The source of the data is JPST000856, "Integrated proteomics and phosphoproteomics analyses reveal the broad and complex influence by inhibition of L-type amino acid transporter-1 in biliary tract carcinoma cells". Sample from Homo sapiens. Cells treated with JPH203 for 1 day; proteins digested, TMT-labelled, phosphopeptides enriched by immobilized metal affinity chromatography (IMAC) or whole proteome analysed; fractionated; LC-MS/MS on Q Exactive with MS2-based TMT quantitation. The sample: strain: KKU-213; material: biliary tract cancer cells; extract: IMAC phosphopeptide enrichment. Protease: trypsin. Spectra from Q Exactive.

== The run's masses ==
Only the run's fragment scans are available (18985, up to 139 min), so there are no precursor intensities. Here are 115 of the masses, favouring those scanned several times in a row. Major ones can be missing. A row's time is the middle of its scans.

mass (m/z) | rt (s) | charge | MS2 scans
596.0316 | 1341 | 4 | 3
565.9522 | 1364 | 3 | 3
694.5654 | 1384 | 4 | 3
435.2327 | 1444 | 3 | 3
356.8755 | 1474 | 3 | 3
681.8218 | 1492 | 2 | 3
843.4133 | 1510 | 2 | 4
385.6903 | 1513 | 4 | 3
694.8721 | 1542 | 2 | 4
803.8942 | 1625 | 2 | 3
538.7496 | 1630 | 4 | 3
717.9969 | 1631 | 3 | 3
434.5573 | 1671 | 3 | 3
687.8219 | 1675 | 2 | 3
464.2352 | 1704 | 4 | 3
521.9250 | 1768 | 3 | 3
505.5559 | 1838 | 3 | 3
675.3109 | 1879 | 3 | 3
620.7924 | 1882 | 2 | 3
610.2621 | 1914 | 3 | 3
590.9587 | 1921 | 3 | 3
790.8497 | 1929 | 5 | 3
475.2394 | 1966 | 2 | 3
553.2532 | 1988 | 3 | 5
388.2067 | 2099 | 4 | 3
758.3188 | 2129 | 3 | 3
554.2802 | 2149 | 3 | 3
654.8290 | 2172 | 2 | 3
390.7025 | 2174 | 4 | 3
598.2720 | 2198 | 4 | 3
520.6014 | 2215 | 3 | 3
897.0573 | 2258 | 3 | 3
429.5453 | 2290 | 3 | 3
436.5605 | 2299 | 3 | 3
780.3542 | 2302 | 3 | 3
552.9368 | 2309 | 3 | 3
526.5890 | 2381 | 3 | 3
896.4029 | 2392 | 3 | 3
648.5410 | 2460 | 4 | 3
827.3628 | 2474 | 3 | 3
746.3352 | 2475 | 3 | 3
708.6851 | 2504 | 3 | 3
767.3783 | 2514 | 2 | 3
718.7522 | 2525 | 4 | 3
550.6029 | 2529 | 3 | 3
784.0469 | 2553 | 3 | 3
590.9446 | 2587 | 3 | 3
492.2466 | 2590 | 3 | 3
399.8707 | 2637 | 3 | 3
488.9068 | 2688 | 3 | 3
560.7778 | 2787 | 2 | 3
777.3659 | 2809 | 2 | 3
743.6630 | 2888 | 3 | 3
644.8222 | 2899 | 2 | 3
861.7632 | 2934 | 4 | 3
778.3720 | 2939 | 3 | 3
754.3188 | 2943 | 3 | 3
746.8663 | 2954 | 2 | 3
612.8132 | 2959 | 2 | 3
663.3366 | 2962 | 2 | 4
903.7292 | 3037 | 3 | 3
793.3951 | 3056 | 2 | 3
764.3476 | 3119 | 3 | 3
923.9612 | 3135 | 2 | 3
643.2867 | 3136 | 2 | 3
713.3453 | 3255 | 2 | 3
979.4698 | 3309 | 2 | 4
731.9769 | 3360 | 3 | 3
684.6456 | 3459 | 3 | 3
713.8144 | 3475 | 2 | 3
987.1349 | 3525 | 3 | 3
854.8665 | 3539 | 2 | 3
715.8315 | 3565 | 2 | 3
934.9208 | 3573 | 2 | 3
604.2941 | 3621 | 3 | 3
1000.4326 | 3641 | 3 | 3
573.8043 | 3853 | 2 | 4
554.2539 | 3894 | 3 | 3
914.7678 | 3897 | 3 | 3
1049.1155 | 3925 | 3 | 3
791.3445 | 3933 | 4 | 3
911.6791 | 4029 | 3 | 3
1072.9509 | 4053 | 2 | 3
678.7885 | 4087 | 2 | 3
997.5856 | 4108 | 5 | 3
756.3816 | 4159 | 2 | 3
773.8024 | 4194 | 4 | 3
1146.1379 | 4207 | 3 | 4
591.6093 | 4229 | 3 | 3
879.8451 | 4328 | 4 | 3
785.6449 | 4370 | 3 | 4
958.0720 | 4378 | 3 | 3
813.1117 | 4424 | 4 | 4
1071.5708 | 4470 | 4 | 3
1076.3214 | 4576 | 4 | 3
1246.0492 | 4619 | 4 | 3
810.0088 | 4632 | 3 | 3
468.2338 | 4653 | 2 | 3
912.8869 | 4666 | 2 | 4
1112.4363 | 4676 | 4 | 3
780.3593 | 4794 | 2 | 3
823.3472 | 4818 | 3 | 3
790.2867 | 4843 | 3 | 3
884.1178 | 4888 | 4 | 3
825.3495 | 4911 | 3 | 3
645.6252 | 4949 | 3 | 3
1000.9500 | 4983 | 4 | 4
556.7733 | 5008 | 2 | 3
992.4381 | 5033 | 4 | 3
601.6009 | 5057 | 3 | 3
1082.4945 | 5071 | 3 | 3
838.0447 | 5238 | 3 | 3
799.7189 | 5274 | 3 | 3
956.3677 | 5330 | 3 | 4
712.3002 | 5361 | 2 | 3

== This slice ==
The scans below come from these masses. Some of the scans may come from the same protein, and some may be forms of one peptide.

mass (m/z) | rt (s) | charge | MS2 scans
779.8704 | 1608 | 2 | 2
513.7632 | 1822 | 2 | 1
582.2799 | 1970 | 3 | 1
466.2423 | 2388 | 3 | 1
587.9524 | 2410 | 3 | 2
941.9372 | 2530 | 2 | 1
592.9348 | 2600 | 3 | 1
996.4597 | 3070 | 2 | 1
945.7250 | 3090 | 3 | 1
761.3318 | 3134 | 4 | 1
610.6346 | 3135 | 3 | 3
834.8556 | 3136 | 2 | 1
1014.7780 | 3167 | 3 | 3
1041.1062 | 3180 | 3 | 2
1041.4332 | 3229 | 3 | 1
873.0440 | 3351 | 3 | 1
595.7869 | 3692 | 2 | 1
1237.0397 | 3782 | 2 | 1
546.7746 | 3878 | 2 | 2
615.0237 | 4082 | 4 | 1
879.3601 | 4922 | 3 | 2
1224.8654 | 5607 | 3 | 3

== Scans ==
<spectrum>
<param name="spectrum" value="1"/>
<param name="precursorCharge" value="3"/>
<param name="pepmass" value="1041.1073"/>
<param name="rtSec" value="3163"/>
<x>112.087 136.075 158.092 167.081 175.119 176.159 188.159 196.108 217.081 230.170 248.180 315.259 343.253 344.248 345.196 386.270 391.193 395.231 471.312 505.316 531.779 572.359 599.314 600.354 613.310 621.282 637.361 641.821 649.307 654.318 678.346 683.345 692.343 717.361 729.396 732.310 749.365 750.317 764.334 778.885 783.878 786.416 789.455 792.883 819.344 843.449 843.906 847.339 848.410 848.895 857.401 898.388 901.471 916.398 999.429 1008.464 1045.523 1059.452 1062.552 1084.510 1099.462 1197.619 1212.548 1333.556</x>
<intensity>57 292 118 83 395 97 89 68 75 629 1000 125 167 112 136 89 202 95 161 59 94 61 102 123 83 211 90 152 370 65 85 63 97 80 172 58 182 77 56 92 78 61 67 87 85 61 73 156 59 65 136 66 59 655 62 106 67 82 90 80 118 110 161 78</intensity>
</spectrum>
Matched peaks:
R-17 immonium	112.087
Y immonium	136.075
y1-17	158.092
y1	175.119
int(SE)	217.081
intact tag	230.170
b1	386.270
y3	391.193
b8^2	531.779
b9^2	613.310
y5	621.282
b4-17	637.361
b10^2	641.821
b11-18^2	683.345
b11^2	692.343
y6-18	732.310
b12^2	749.365
b13-18^2	783.878
b13^2	792.883
y7-98	819.344
b14-17^2	848.895
b14^2	857.401
b6-17	901.471
y8-98	916.398
b8-17	1045.523
b8	1062.552
Rank 1: [+229.1629]-RGPNYTSGYGTNSELS[+79.9663]NPS[+79.9663]ETESER - 90% or [+229.1629]-RGPNYTSGYGTNS[+79.9663]ELSNPS[+79.9663]ETESER - 5%
Source protein: RNA-binding protein FXR1 (FXR1, P51114)

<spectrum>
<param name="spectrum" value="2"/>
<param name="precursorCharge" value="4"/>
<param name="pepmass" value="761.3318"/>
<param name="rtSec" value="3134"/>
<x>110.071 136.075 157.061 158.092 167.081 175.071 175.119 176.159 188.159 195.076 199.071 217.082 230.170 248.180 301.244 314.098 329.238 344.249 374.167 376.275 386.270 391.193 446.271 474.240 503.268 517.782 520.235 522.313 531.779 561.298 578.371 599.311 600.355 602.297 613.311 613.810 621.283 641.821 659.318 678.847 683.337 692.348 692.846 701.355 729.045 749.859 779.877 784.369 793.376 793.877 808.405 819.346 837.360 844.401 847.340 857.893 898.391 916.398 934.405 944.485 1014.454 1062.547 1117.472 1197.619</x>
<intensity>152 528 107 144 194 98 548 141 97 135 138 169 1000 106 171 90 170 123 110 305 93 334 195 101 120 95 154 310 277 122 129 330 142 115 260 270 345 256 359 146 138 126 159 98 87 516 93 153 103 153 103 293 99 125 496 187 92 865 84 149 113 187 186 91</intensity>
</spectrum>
Relative to scan 1, this peptide measures about 79.00 Da lighter. The peaks in common include scan 1's b8, b8^2, b9^2, b10^2, b11^2, y1, y3 and y5.
Matched peaks:
Y immonium	136.075
y1-17	158.092
y1	175.119
int(TN[+0.9840]-18)	199.071
int(TN[+0.9840])	217.082
intact tag	230.170
y3-17	374.167
b1	386.270
y3	391.193
b7^2	503.268
y4	520.235
b8^2	531.779
b9^2	613.311
b9^2 isotope	613.810
y5	621.283
b10^2	641.821
b11-18^2	683.337
b11^2	692.348
b11^2 isotope	692.846
b12^2	749.859
b13-98^2	784.369
y7-18	819.346
y7	837.360
y8-18	916.398
y8	934.405
b8	1062.547
y10-18	1117.472
Rank 1: [+229.1629]-RGPNYTSGYGTN[+0.9840]S[+79.9663]ELSNPSETESER - 60% or [+229.1629]-RGPNYTSGYGTNSELSNPS[+79.9663]ETESER picked at isotope +1 - 20% or [+229.1629]-RGPNYTSGYGTNSELS[+79.9663]NPSETESER picked at isotope +1 - 10%
Source protein: RNA-binding protein FXR1 (FXR1, P51114)

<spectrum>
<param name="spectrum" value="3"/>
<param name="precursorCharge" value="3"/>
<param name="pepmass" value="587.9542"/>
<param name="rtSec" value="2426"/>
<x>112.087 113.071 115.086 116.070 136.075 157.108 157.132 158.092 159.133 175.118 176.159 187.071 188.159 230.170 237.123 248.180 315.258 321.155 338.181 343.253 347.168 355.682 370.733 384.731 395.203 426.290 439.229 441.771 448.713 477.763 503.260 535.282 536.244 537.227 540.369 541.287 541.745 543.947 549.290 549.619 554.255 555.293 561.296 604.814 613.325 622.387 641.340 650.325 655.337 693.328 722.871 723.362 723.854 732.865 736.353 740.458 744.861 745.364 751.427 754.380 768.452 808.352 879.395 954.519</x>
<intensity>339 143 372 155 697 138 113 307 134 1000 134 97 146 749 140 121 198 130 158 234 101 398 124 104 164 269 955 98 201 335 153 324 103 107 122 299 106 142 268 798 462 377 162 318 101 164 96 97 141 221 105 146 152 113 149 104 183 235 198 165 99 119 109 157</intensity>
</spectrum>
Matched peaks:
R-17 immonium	112.087
Y immonium	136.075
y1-18	157.108
y1-17	158.092
y1	175.118
int(GE)	187.071
intact tag	230.170
a1	315.258
y2-17	321.155
y2	338.181
b1	343.253
y5-17^2	347.168
y5^2	355.682
b5-98^2	384.731
b2-98	426.290
y3	439.229
y7^2	448.713
b7-98^2	477.763
y4-18	536.244
y4-17	537.227
y9^2	541.745
y4	554.255
p-98^3	555.293
b9-98^2	613.325
y5-17	693.328
b5-98	768.452
y6-17	808.352
y7-17	879.395
b7-98	954.519
Rank 1: [+229.1629]-LT[+79.9663]RGEADRDTYR - 99%
Source protein: Small ribosomal subunit protein eS10 (RPS10, P46783)

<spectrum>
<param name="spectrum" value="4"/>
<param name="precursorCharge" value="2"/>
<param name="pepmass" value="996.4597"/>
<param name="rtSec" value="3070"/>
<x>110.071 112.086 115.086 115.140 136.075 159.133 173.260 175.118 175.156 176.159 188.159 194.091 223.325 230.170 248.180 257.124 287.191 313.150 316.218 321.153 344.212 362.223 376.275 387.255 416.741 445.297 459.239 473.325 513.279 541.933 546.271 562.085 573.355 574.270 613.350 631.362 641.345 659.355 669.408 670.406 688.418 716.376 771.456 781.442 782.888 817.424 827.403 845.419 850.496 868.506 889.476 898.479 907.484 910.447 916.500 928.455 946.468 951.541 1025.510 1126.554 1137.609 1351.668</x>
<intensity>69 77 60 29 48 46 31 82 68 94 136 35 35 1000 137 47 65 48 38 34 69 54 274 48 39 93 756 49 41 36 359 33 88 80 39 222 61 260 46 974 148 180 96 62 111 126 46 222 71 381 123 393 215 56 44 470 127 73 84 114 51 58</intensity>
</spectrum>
Matched peaks:
intact tag	230.170
b1	287.191
a2	316.218
b2	344.212
y1	376.275
y2-98	445.297
b3	459.239
b4	546.271
y4-98	573.355
a5	631.362
b5-18	641.345
b5	659.355
y5-98	670.406
b6	716.376
y6-98	771.456
a7	817.424
b7-18	827.403
b7	845.419
y7-98	868.506
b8-98	928.455
b9-98	1025.510
b10-98	1126.554
b13-98	1351.668
Rank 1: [+229.1629]-GGDSIGET[+79.9663]PTPGAS[+79.9663]K[+229.1629] - 98%
Source protein: Splicing factor 3B subunit 1 (SF3B1, O75533)

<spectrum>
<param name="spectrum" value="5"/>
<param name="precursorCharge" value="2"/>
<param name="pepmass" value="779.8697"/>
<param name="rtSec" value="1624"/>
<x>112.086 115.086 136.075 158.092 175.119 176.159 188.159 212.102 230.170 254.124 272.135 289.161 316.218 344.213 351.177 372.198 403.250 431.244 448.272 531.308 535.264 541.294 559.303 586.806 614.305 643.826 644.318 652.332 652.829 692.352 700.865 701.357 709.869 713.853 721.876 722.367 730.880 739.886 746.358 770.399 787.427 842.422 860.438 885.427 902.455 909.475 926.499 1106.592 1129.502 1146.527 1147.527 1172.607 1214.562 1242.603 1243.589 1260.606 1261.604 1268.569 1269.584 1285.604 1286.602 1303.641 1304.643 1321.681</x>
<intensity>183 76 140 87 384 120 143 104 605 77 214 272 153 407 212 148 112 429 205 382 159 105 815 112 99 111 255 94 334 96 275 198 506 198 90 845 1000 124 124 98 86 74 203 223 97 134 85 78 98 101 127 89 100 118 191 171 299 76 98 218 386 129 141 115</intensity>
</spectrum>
Matched peaks:
R-17 immonium	112.086
Y immonium	136.075
y1-17	158.092
y1	175.119
int(PN)	212.102
intact tag	230.170
y2-17	272.135
y2	289.161
a1	316.218
b1	344.213
y3-98	372.198
a2	403.250
b2	431.244
a3	531.308
y4-98	535.264
b3-18	541.294
b3	559.303
b8-98^2	586.806
b9-98^2	643.826
p-98^2	730.880
b5	770.399
y7-98	902.455
b6-17	909.475
b6	926.499
b8-98	1172.607
Rank 1: [+229.1629]-NSQPNRYT[+79.9663]NR - 99%
Source protein: Cyclin-dependent kinase 9 (CDK9, P50750)

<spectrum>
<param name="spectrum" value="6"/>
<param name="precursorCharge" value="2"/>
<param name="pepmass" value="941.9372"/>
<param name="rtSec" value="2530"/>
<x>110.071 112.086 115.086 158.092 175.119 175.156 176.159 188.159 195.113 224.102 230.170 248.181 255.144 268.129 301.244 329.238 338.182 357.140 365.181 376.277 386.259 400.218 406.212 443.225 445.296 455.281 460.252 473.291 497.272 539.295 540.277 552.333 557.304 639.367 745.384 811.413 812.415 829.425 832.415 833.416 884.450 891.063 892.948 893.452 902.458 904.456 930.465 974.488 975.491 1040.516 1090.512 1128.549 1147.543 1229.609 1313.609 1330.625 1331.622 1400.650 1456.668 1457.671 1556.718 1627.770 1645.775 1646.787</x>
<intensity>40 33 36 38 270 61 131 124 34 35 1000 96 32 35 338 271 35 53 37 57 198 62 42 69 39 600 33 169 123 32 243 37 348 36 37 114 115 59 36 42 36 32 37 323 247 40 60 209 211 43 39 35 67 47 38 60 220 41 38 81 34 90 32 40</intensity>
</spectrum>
Matched peaks:
R-17 immonium	112.086
y1-17	158.092
y1	175.119
int(PP)	195.113
intact tag	230.170
a1	301.244
b1	329.238
int(PSGD)	357.140
b2	386.259
y4-17	443.225
b3-98	455.281
y4	460.252
y5-18	539.295
y5-17	540.277
b4-98	552.333
y5	557.304
b5-98	639.367
y7	745.384
b7-98	811.413
b7-98 isotope	812.415
y8	832.415
p-98^2	892.948
y10	974.488
y10 isotope	975.491
b10-98	1040.516
y14	1330.625
y16-98	1456.668
Rank 1: [+229.1629]-VGS[+79.9663]PSGDAASSTPPSTR - 98%
Source protein: DNA-directed DNA/RNA polymerase mu (POLM, Q9NP87)

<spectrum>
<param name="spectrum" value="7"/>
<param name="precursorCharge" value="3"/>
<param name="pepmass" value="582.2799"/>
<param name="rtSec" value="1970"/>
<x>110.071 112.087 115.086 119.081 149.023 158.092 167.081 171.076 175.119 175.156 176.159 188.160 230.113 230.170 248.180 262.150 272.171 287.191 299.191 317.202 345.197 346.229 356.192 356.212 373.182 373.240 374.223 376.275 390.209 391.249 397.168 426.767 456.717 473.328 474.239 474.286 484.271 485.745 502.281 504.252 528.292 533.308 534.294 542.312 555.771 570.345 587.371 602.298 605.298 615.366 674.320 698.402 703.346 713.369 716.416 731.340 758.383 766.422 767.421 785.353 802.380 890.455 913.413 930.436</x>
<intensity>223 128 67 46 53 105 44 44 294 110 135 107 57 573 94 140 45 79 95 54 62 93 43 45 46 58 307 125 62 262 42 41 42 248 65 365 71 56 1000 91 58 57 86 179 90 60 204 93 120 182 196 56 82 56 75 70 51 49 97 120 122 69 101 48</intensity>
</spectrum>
Matched peaks:
R-17 immonium	112.087
y1-17	158.092
y1	175.119
int(TQ)	230.113
intact tag	230.170
y2	262.150
b1	287.191
a2	346.229
b2-18	356.212
y3-17	373.182
b2	374.223
y3	390.209
a3	474.286
b3-18	484.271
b3	502.281
y4	504.252
a4	587.371
y5	605.298
b4	615.366
y6-98	674.320
b5-18	698.402
b5	716.416
y7-98	802.380
y8-98	930.436
Rank 1: [+229.1629]-GSQITQQS[+79.9663]TNQSR picked at isotope +1 - 95%
Source protein: Cyclin-dependent kinase 9 (CDK9, P50750)

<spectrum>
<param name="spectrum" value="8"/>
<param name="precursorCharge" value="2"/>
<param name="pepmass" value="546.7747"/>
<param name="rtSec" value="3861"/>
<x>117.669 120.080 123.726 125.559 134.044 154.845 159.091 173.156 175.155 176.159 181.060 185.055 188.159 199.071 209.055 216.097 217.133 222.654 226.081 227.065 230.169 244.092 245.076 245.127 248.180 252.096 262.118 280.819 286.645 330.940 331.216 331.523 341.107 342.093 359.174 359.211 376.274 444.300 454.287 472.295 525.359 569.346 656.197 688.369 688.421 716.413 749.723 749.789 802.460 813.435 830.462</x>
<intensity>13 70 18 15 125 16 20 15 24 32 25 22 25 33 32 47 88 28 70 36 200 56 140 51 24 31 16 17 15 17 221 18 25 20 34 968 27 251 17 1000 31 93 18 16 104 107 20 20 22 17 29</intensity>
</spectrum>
Matched peaks: none
Rank 1: no confident match

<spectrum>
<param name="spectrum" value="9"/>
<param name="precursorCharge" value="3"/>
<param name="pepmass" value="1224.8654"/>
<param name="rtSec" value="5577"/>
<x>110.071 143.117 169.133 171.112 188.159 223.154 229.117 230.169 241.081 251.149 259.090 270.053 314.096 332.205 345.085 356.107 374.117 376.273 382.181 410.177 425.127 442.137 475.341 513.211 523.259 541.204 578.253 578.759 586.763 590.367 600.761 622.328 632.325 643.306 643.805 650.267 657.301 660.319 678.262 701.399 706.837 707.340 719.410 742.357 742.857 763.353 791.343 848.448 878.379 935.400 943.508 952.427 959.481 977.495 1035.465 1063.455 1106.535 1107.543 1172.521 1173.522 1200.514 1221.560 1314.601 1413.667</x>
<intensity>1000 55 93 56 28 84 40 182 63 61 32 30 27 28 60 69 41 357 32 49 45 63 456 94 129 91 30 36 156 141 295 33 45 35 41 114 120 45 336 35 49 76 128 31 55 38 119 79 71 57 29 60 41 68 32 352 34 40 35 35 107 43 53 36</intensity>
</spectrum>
Matched peaks: none
Rank 1: no peptide assigned

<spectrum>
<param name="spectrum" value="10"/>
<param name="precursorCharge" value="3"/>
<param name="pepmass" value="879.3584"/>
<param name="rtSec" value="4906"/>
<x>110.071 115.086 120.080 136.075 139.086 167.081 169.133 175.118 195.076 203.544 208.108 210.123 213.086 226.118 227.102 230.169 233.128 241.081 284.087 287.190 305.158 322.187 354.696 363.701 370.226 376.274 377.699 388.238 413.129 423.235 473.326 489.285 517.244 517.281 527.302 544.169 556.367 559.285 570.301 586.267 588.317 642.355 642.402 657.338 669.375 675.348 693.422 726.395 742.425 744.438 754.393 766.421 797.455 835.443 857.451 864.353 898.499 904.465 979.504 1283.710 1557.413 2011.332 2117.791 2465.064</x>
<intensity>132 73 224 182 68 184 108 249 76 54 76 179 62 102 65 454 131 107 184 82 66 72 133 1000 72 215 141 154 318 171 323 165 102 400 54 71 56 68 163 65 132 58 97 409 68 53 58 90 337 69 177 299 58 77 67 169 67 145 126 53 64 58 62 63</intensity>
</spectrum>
Matched peaks:
F immonium	120.080
y1	175.118
intact tag	230.169
b1	287.190
y2-17	305.158
y2	322.187
b2-18	370.226
b2	388.238
y3	423.235
a3	489.285
b3	517.281
y4	570.301
b4	588.317
b5-98	657.338
y5	669.375
b6-98	754.393
y6	766.421
y7-98	835.443
b8-98	979.504
Rank 1: [+229.1629]-GTEAS[+79.9663]PPQNNSGSS[+79.9663]S[+79.9663]PVFTFR - 30% or [+229.1629]-GTEAS[+79.9663]PPQNNS[+79.9663]GSSS[+79.9663]PVFTFR - 30% or [+229.1629]-GTEAS[+79.9663]PPQNNSGS[+79.9663]SS[+79.9663]PVFTFR - 25%
Source protein: Calmodulin-regulated spectrin-associated protein 3 (CAMSAP3, Q9P1Y5)

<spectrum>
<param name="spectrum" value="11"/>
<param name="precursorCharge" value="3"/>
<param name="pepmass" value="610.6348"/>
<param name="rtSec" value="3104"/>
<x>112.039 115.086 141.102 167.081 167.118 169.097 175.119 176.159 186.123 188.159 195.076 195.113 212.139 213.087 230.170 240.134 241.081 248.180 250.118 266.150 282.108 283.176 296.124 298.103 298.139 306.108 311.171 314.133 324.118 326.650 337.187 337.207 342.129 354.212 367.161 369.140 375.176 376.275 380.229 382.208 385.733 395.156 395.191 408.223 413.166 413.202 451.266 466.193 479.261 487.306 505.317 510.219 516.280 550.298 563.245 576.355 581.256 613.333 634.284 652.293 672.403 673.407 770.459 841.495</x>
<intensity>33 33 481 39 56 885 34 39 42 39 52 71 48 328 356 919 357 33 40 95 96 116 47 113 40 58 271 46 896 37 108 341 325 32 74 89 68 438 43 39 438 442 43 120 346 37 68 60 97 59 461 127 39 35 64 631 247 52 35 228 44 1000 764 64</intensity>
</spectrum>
Matched peaks:
int(AP-28)	141.102
int(PP-28)	167.118
int(AP)	169.097
int(PP)	195.113
intact tag	230.170
int(APA)	240.134
b2-98	241.081
int(APP)	266.150
int(PAE)	298.139
int(APAA)	311.171
int(PAAP)	337.187
y4^2	337.207
b3-98	342.129
y1	376.275
y5^2	385.733
int(PPAE)	395.191
int(PAAPA)	408.223
b4-98	413.166
int(PAAPAA)	479.261
y2-18	487.306
y2	505.317
b5-98	510.219
y3	576.355
b6-98	581.256
b7-98	652.293
y4	673.407
y5	770.459
y6	841.495
Rank 1: [+42.0106]-S[+79.9663]ETAPAAPAAAPPAEK[+229.1629] - 75% or [+42.0106]-SET[+79.9663]APAAPAAAPPAEK[+229.1629] - 25%
Source protein: Histone H1.2 (H1-2, P16403)

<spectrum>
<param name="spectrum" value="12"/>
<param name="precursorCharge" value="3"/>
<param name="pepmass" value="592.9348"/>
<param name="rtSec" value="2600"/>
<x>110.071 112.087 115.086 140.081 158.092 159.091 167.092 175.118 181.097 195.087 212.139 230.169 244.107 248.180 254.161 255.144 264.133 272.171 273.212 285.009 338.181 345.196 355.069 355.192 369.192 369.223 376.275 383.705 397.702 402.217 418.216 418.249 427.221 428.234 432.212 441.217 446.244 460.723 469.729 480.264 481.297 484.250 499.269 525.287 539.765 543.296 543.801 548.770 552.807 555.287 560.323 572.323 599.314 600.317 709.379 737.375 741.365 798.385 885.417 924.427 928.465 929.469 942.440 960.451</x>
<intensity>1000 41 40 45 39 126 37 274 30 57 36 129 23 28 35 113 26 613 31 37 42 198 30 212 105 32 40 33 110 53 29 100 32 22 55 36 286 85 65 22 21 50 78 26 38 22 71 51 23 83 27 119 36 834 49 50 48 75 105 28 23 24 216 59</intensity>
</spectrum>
Matched peaks:
H immonium	110.071
R-17 immonium	112.087
y1-17	158.092
W immonium	159.091
int(GH-28)	167.092
y1	175.118
int(GH)	195.087
intact tag	230.169
int(GW)	244.107
y2-18	254.161
y2-17	255.144
y2	272.171
b1	345.196
b5^2	369.192
b6^2	397.702
a2	418.249
b2-18	428.234
b7-18^2	432.212
b7^2	441.217
b2	446.244
b8-18^2	460.723
b8^2	469.729
y4-98	484.250
b3-18	525.287
b3	543.296
y5-98	555.287
a4	572.323
b4	600.317
a5	709.379
b5	737.375
y6-98	741.365
y7-98	798.385
y8-98	885.417
y9-98	942.440
Rank 1: [+229.1629]-DTPGHGSGWAET[+79.9663]PR - 99%
Source protein: Splicing factor 3B subunit 1 (SF3B1, O75533)

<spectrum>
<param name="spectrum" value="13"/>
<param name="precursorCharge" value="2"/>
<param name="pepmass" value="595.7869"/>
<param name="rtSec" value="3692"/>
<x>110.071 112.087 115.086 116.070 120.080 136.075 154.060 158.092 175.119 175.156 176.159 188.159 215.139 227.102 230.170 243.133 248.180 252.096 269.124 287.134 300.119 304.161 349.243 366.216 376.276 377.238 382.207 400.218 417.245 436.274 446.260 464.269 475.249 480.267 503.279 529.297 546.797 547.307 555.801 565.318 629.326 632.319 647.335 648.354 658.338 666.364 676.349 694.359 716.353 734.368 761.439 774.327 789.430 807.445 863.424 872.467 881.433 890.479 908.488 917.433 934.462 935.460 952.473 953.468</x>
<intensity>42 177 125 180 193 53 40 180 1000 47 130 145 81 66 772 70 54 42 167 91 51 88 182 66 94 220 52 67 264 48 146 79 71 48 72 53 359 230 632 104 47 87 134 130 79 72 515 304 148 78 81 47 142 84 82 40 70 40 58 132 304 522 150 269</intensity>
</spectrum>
Matched peaks:
R-17 immonium	112.087
F immonium	120.080
y1-17	158.092
y1	175.119
intact tag	230.170
y2-17	287.134
y2	304.161
a1	349.243
b1	377.238
y3-17	400.218
y3	417.245
b2-98	446.260
p-98^2	546.797
b3-98	547.307
y5-18	629.326
y5	647.335
b4-98	676.349
y6-98	716.353
b4	774.327
b5-98	789.430
Rank 1: [+229.1629]-FS[+79.9663]TELER - 50% or [+229.1629]-FST[+79.9663]ELER - 45%
Source protein: Switch-associated protein 70 (SWAP70, Q9UH65)

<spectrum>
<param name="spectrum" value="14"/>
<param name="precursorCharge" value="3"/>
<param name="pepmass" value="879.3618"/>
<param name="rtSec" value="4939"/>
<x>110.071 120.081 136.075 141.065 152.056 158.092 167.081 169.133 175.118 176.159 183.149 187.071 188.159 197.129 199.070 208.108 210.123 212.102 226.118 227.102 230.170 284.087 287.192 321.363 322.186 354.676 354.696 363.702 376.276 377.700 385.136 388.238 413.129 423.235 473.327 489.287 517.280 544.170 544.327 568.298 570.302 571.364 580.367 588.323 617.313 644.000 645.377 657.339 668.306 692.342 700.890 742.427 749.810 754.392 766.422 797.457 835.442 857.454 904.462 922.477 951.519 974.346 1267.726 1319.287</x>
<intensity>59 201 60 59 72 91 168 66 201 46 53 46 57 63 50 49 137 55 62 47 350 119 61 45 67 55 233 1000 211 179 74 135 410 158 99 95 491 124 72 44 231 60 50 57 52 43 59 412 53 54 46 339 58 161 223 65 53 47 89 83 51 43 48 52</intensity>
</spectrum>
Matched peaks:
F immonium	120.081
y1-17	158.092
y1	175.118
intact tag	230.170
b1	287.192
y2	322.186
b2	388.238
y3	423.235
a3	489.287
b3	517.280
y4	570.302
b4	588.323
b5-98	657.339
b6-98	754.392
y6	766.422
y7-98	835.442
y8-98	922.477
Rank 1: [+229.1629]-GTEAS[+79.9663]PPQNNSGS[+79.9663]SS[+79.9663]PVFTFR - 50% or [+229.1629]-GTEAS[+79.9663]PPQNNS[+79.9663]GSSS[+79.9663]PVFTFR - 40%
Source protein: Calmodulin-regulated spectrin-associated protein 3 (CAMSAP3, Q9P1Y5)

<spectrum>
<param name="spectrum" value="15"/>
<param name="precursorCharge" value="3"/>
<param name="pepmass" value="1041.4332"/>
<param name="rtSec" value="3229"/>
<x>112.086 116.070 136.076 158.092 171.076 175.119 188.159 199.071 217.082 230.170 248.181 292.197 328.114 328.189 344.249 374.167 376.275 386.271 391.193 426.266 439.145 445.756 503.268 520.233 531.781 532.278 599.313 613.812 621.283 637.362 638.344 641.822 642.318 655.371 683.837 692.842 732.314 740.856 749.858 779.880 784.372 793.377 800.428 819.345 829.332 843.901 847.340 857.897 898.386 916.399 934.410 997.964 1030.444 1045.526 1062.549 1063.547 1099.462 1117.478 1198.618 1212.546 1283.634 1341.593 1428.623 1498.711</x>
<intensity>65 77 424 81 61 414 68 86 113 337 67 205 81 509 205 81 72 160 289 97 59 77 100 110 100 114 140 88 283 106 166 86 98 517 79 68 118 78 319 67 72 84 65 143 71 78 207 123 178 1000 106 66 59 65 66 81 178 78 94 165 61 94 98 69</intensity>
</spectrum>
Compared with scan 1, the neutral mass is about 0.98 Da heavier. Recurring here: that scan's b1, y1, y3 and y5. Moved by the same mass, divided by the ion's charge: that scan's b10^2 to 642.318, b11^2 to 692.842, b12^2 to 749.858.
Matched peaks:
R-17 immonium	112.086
Y immonium	136.076
y1-17	158.092
y1	175.119
int(SE-18)	199.071
int(SE)	217.082
intact tag	230.170
b4^2	328.189
y3-17	374.167
b1	386.271
y3	391.193
b2-17	426.266
y4	520.233
y5	621.283
b4-18	637.362
b4-17	638.344
b10^2	642.318
b4	655.371
b11-18^2	683.837
b11^2	692.842
y6-18	732.314
b12-18^2	740.856
b12^2	749.858
b13-98^2	784.372
b5-18	800.428
y7-18	819.345
y8-18	916.399
y8	934.410
y9-18	1030.444
b8-18	1045.526
y10-98	1117.478
b12	1498.711
Rank 1: [+229.1629]-RGPN[+0.9840]YTSGYGTNS[+79.9663]ELS[+79.9663]NPSETESER - 90%
Source protein: RNA-binding protein FXR1 (FXR1, P51114)

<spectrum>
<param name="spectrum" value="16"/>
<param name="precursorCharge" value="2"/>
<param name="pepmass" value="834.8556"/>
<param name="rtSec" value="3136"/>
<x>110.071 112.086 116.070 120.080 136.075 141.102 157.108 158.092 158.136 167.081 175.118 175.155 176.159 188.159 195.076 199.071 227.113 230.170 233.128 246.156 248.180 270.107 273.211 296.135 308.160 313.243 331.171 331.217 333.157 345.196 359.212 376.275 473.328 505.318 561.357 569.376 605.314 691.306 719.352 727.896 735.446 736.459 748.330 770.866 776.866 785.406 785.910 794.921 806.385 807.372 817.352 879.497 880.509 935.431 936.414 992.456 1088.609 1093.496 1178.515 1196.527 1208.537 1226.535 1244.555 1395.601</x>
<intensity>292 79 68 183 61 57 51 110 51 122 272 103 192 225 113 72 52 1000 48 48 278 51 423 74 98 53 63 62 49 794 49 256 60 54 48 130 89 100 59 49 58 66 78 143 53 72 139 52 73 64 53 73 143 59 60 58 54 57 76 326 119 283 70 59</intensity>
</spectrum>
Matched peaks:
R-17 immonium	112.086
F immonium	120.080
Y immonium	136.075
y1-18	157.108
y1-17	158.092
y1	175.118
intact tag	230.170
y3-98	331.171
b1	345.196
b3	605.314
b5	719.352
b6	806.385
b7	935.431
b8	992.456
b9	1093.496
y12-98	1226.535
Rank 1: [+229.1629]-DPYGGSEGTFSS[+79.9663]R - 60% or [+229.1629]-DPYGGSEGTFS[+79.9663]SR - 35%
Source protein: MARVEL domain-containing protein 2 (MARVELD2, Q8N4S9)

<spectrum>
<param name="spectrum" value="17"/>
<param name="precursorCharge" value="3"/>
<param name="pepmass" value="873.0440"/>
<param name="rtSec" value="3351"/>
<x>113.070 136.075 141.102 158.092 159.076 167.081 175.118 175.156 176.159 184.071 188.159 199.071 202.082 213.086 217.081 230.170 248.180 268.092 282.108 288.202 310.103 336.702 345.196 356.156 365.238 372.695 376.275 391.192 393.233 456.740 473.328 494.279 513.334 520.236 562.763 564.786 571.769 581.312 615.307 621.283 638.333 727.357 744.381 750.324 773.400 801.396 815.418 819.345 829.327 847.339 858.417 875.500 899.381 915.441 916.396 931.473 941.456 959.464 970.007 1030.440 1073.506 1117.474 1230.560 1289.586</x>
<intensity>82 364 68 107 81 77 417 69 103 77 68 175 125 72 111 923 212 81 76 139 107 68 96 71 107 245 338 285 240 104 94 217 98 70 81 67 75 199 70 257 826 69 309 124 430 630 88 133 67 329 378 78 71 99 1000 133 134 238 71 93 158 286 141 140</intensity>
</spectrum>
Relative to scan 1, this peptide measures about 504.19 Da lighter. The peaks in common include that scan's y1, y3 and y5.
Matched peaks:
Y immonium	136.075
y1-17	158.092
int(GT)	159.076
y1	175.118
int(NS-18)	184.071
int(SE-18)	199.071
int(NS)	202.082
int(SE)	217.081
intact tag	230.170
a1	365.238
y3	391.192
b1	393.233
b2	494.279
y4	520.236
b3	581.312
y5	621.283
b4	638.333
y6	750.324
a5	773.400
b5	801.396
y7-98	819.345
b6	858.417
y8-98	916.396
a7	931.473
b7-18	941.456
b7	959.464
y9-98	1030.440
b8	1073.506
y10-98	1117.474
y11-98	1230.560
b10	1289.586
Rank 1: [+229.1629]-YTSGYGTNSELSNPS[+79.9663]ETESER - 99%
Source protein: RNA-binding protein FXR1 (FXR1, P51114)

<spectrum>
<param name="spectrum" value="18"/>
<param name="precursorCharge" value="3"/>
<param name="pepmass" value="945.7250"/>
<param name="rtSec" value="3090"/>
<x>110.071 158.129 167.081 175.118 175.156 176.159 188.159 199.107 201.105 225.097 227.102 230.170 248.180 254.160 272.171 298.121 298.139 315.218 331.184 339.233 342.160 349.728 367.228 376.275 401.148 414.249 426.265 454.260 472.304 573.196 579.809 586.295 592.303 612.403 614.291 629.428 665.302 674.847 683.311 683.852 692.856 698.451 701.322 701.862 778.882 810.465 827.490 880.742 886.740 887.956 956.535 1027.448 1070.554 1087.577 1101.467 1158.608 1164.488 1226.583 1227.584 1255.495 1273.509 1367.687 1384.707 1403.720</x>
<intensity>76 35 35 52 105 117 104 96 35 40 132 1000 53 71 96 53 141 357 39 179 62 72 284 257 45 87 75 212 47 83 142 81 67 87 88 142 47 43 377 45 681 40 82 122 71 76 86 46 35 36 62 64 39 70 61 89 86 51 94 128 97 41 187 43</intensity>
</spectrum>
Matched peaks:
H immonium	110.071
int(PE-28)	199.107
int(PE)	227.102
intact tag	230.170
int(PR)	254.160
int(PEA)	298.139
y3^2	315.218
a1	339.233
b4-98^2	342.160
y4-98^2	349.728
b1	367.228
y1	376.275
int(PMGD)	401.148
y5-98^2	414.249
a2	426.265
b2	454.260
int(PMGDGD)	573.196
y8-98^2	579.809
a3	586.295
y3-17	612.403
b3	614.291
y3	629.428
b4-98	683.311
y10-98^2	692.856
y4-98	698.451
y12-98^2	778.882
y5-98	827.490
y6-98	956.535
y7-98	1087.577
y8-98	1158.608
b10-98	1255.495
y10-98	1384.707
Rank 1: [+229.1629]-HSC[+57.0215]S[+79.9663]PMGDGDPEAMEES[+79.9663]PRK[+229.1629] - 98%
Source protein: Ubiquitin carboxyl-terminal hydrolase 36 (USP36, Q9P275)

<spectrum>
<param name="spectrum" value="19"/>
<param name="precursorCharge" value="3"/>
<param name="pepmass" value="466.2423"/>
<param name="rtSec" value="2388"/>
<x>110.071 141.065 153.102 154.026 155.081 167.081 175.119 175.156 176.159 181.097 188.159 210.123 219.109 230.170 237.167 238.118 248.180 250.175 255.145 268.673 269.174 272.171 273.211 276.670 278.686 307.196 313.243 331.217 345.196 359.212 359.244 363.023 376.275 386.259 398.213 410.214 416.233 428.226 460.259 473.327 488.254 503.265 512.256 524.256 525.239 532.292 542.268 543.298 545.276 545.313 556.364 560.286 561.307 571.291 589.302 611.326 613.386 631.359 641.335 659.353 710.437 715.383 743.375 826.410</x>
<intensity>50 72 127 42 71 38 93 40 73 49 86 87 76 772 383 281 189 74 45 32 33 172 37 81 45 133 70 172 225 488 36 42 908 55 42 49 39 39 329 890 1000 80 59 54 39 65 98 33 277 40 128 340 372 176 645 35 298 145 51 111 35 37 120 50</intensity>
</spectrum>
Matched peaks:
int(PG)	155.081
intact tag	230.170
y2^2	237.167
y3-98^2	278.686
y4-98^2	307.196
a1	331.217
b1	359.212
y1-17	359.244
y1	376.275
a2	460.259
y2	473.327
b2	488.254
y3-98	556.364
a3	561.307
b3-18	571.291
b3	589.302
y4-98	613.386
y5-98	710.437
a5	715.383
b5	743.375
b6-98	826.410
Rank 1: [+229.1629]-EETPGT[+79.9663]PK[+229.1629] - 99%
Source protein: Translocation protein SEC62 (SEC62, Q99442)

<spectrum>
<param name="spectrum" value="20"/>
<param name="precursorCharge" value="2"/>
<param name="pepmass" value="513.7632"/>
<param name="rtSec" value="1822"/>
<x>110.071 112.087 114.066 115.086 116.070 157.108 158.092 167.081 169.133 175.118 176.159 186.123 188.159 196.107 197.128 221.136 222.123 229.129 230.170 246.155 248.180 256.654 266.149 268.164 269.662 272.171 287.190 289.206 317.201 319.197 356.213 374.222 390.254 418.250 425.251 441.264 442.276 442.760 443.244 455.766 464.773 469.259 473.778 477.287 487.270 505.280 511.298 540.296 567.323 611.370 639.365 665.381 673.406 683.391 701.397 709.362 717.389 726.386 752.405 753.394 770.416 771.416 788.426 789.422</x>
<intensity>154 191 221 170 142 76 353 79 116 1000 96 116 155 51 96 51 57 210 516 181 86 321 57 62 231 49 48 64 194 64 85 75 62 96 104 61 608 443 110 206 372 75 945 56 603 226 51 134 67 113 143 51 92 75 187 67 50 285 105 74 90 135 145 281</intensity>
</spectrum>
Matched peaks:
R-17 immonium	112.087
y1-18	157.108
y1-17	158.092
y1	175.118
y2-17	229.129
intact tag	230.170
y2	246.155
int(PVA)	268.164
a1	289.206
b1	317.201
a2	390.254
b2	418.250
y4-17	425.251
y4	442.276
p-98^2	464.773
b3-98	487.270
y5-98	511.298
b5-98	683.391
Rank 1: [+229.1629]-STS[+79.9663]PVAR - 80%
Source protein: E3 ubiquitin-protein ligase RNF6 (RNF6, Q9Y252), if the peptide is right

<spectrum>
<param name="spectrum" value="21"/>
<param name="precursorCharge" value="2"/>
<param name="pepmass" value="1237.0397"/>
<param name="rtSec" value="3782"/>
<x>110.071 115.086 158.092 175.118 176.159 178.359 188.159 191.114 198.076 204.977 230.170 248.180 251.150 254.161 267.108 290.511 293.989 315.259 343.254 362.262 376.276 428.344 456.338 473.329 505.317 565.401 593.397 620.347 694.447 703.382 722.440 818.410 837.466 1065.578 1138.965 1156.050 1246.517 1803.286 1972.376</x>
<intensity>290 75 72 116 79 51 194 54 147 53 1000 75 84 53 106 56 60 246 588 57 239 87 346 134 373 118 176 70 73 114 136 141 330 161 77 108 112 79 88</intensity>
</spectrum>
Matched peaks:
H immonium	110.071
intact tag	230.170
int(LH)	251.150
int(HE)	267.108
a1	315.259
b1	343.254
y1	376.276
a2	428.344
b2	456.338
y2	505.317
a3	565.401
b3	593.397
y3	620.347
a4	694.447
y4-64	703.382
b4	722.440
y5-64	818.410
b5	837.466
b7	1065.578
Rank 1: [+229.1629]-LLHEDLDES[+79.9663]DDDM[+15.9949]DEK[+229.1629] - 99%
Source protein: Arf-GAP with SH3 domain, ANK repeat and PH domain-containing protein 2 (ASAP2, O43150)

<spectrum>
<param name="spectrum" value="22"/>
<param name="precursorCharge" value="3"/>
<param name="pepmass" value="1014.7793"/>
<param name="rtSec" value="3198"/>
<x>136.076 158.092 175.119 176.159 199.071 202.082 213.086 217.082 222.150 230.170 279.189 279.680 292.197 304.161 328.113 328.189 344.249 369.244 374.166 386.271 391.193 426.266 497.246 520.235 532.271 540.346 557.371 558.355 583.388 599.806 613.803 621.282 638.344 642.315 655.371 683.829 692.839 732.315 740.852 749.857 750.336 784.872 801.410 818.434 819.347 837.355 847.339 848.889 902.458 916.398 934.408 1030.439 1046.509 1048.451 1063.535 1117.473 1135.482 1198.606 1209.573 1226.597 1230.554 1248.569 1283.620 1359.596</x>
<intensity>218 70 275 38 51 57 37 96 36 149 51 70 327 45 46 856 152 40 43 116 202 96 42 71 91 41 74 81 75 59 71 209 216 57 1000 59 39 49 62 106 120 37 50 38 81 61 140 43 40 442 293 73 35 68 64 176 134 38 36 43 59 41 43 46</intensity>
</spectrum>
Against scan 15, this peptide measures about 79.96 Da lighter. Recurring here: that scan's b1, b4, b4^2, y1, y3, y4, y5 and y8.
Matched peaks:
Y immonium	136.076
y1-17	158.092
y1	175.119
int(SE-18)	199.071
int(NS)	202.082
int(PN[+0.9840])	213.086
int(SE)	217.082
b2^2	222.150
intact tag	230.170
y2	304.161
b4^2	328.189
y3-17	374.166
b1	386.271
y3	391.193
b2-17	426.266
y4	520.235
b3	540.346
y5	621.282
b4-17	638.344
b4	655.371
y6-18	732.315
y7-18	819.347
y7	837.355
y8-18	916.398
y8	934.408
y9-18	1030.439
y9	1048.451
y10-18	1117.473
y10	1135.482
y11-18	1230.554
y11	1248.569
y12-18	1359.596
Rank 1: [+229.1629]-RGPN[+0.9840]Y[+79.9663]TSGYGTNSELSNPSETESER - 75%
Source protein: RNA-binding protein FXR1 (FXR1, P51114), if the peptide is right

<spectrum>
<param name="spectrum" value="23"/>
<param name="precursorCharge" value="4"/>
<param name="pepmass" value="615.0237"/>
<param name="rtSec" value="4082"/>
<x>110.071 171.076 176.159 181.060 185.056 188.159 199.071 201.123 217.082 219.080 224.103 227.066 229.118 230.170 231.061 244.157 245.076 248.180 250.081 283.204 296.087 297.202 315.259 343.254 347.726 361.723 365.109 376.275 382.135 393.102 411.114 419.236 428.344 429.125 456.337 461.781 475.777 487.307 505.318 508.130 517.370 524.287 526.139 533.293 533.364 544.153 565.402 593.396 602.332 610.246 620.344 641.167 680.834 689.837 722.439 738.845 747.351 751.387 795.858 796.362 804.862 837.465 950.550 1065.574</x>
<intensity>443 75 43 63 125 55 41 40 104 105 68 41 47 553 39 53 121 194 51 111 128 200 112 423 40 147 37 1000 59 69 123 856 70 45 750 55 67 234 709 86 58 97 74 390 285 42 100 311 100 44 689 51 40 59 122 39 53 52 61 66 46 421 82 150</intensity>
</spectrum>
Relative to scan 21, the neutral mass is about 16.00 Da lighter. The peaks in common include that scan's b2, b3, b4, b5, b7, y1, y2 and y3.
Matched peaks:
H immonium	110.071
int(DL-28)	201.123
int(ED-28)	217.082
int(ED-18)	227.066
int(DL)	229.118
intact tag	230.170
int(DD)	231.061
y2-18^2	244.157
int(ED)	245.076
b3^2	297.202
a1	315.259
b1	343.254
b4^2	361.723
y1	376.275
int(HED)	382.135
b5^2	419.236
a2	428.344
b2	456.337
b6^2	475.777
y2-18	487.307
y2	505.318
b7-18^2	524.287
b7^2	533.293
a3	565.402
b3	593.396
y3-18	602.332
y3	620.344
b10-98^2	689.837
b4	722.439
b11-98^2	747.351
y4	751.387
b12-98^2	804.862
b5	837.465
b6	950.550
b7	1065.574
Rank 1: [+229.1629]-LLHEDLDES[+79.9663]DDDMDEK[+229.1629] - 99%
Source protein: Arf-GAP with SH3 domain, ANK repeat and PH domain-containing protein 2 (ASAP2, O43150)

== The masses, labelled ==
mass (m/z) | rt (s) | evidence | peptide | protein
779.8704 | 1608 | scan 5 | [+229.1629]-NSQPNRYT[+79.9663]NR | CDK9
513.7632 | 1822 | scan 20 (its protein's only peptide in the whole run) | [+229.1629]-STS[+79.9663]PVAR (uncertain) | RNF6, if the peptide is right (rests on one peptide)
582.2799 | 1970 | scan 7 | [+229.1629]-GSQITQQS[+79.9663]TNQSR picked at isotope +1 | CDK9
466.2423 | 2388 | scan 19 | [+229.1629]-EETPGT[+79.9663]PK[+229.1629] | SEC62
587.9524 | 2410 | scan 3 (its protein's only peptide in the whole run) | [+229.1629]-LT[+79.9663]RGEADRDTYR | RPS10 (rests on one peptide)
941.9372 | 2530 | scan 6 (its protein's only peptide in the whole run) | [+229.1629]-VGS[+79.9663]PSGDAASSTPPSTR | POLM (rests on one peptide)
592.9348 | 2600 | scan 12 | [+229.1629]-DTPGHGSGWAET[+79.9663]PR | SF3B1
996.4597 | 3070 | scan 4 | [+229.1629]-GGDSIGET[+79.9663]PTPGAS[+79.9663]K[+229.1629] | SF3B1
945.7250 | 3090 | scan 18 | [+229.1629]-HSC[+57.0215]S[+79.9663]PMGDGDPEAMEES[+79.9663]PRK[+229.1629] | USP36
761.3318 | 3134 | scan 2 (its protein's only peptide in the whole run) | [+229.1629]-RGPNYTSGYGTN[+0.9840]S[+79.9663]ELSNPSETESER (modification uncertain) | FXR1 (rests on one peptide)
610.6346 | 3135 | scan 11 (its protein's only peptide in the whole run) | [+42.0106]-S[+79.9663]ETAPAAPAAAPPAEK[+229.1629] (site uncertain) | H1-2 (rests on one peptide)
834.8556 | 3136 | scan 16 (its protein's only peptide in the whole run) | [+229.1629]-DPYGGSEGTFSS[+79.9663]R (site uncertain) | MARVELD2 (rests on one peptide)
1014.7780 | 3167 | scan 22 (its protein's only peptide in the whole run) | [+229.1629]-RGPN[+0.9840]Y[+79.9663]TSGYGTNSELSNPSETESER (uncertain) | FXR1, if the peptide is right (rests on one peptide)
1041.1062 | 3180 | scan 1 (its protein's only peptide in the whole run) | [+229.1629]-RGPNYTSGYGTNSELS[+79.9663]NPS[+79.9663]ETESER (site uncertain) | FXR1 (rests on one peptide)
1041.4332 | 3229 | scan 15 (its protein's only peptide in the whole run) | [+229.1629]-RGPN[+0.9840]YTSGYGTNS[+79.9663]ELS[+79.9663]NPSETESER | FXR1 (rests on one peptide)
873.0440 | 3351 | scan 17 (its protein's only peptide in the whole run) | [+229.1629]-YTSGYGTNSELSNPS[+79.9663]ETESER | FXR1 (rests on one peptide)
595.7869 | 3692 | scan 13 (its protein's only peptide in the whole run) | [+229.1629]-FS[+79.9663]TELER (site uncertain) | SWAP70 (rests on one peptide)
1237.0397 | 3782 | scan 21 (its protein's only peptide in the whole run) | [+229.1629]-LLHEDLDES[+79.9663]DDDM[+15.9949]DEK[+229.1629] | ASAP2 (rests on one peptide)
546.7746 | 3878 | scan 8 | unlabelled | -
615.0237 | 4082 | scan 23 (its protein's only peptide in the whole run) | [+229.1629]-LLHEDLDES[+79.9663]DDDMDEK[+229.1629] | ASAP2 (rests on one peptide)
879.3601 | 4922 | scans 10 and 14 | [+229.1629]-GTEAS[+79.9663]PPQNNSGS[+79.9663]SS[+79.9663]PVFTFR (site uncertain) | CAMSAP3
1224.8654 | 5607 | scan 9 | unlabelled | -

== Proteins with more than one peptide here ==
- Scans 1, 2, 15 and 17: 2 peptides of RNA-binding protein FXR1 (FXR1, P51114). These scans cover residues 391-415 of its 621 residues. Scan 22 may belong here too.
- Scans 4 and 12: 2 peptides of Splicing factor 3B subunit 1 (SF3B1, O75533). These scans cover residues 302-315 and 319-333 of its 1304 residues.
- Scans 5 and 7: 2 peptides of Cyclin-dependent kinase 9 (CDK9, P50750). These scans cover residues 179-188 and 346-358 of its 372 residues.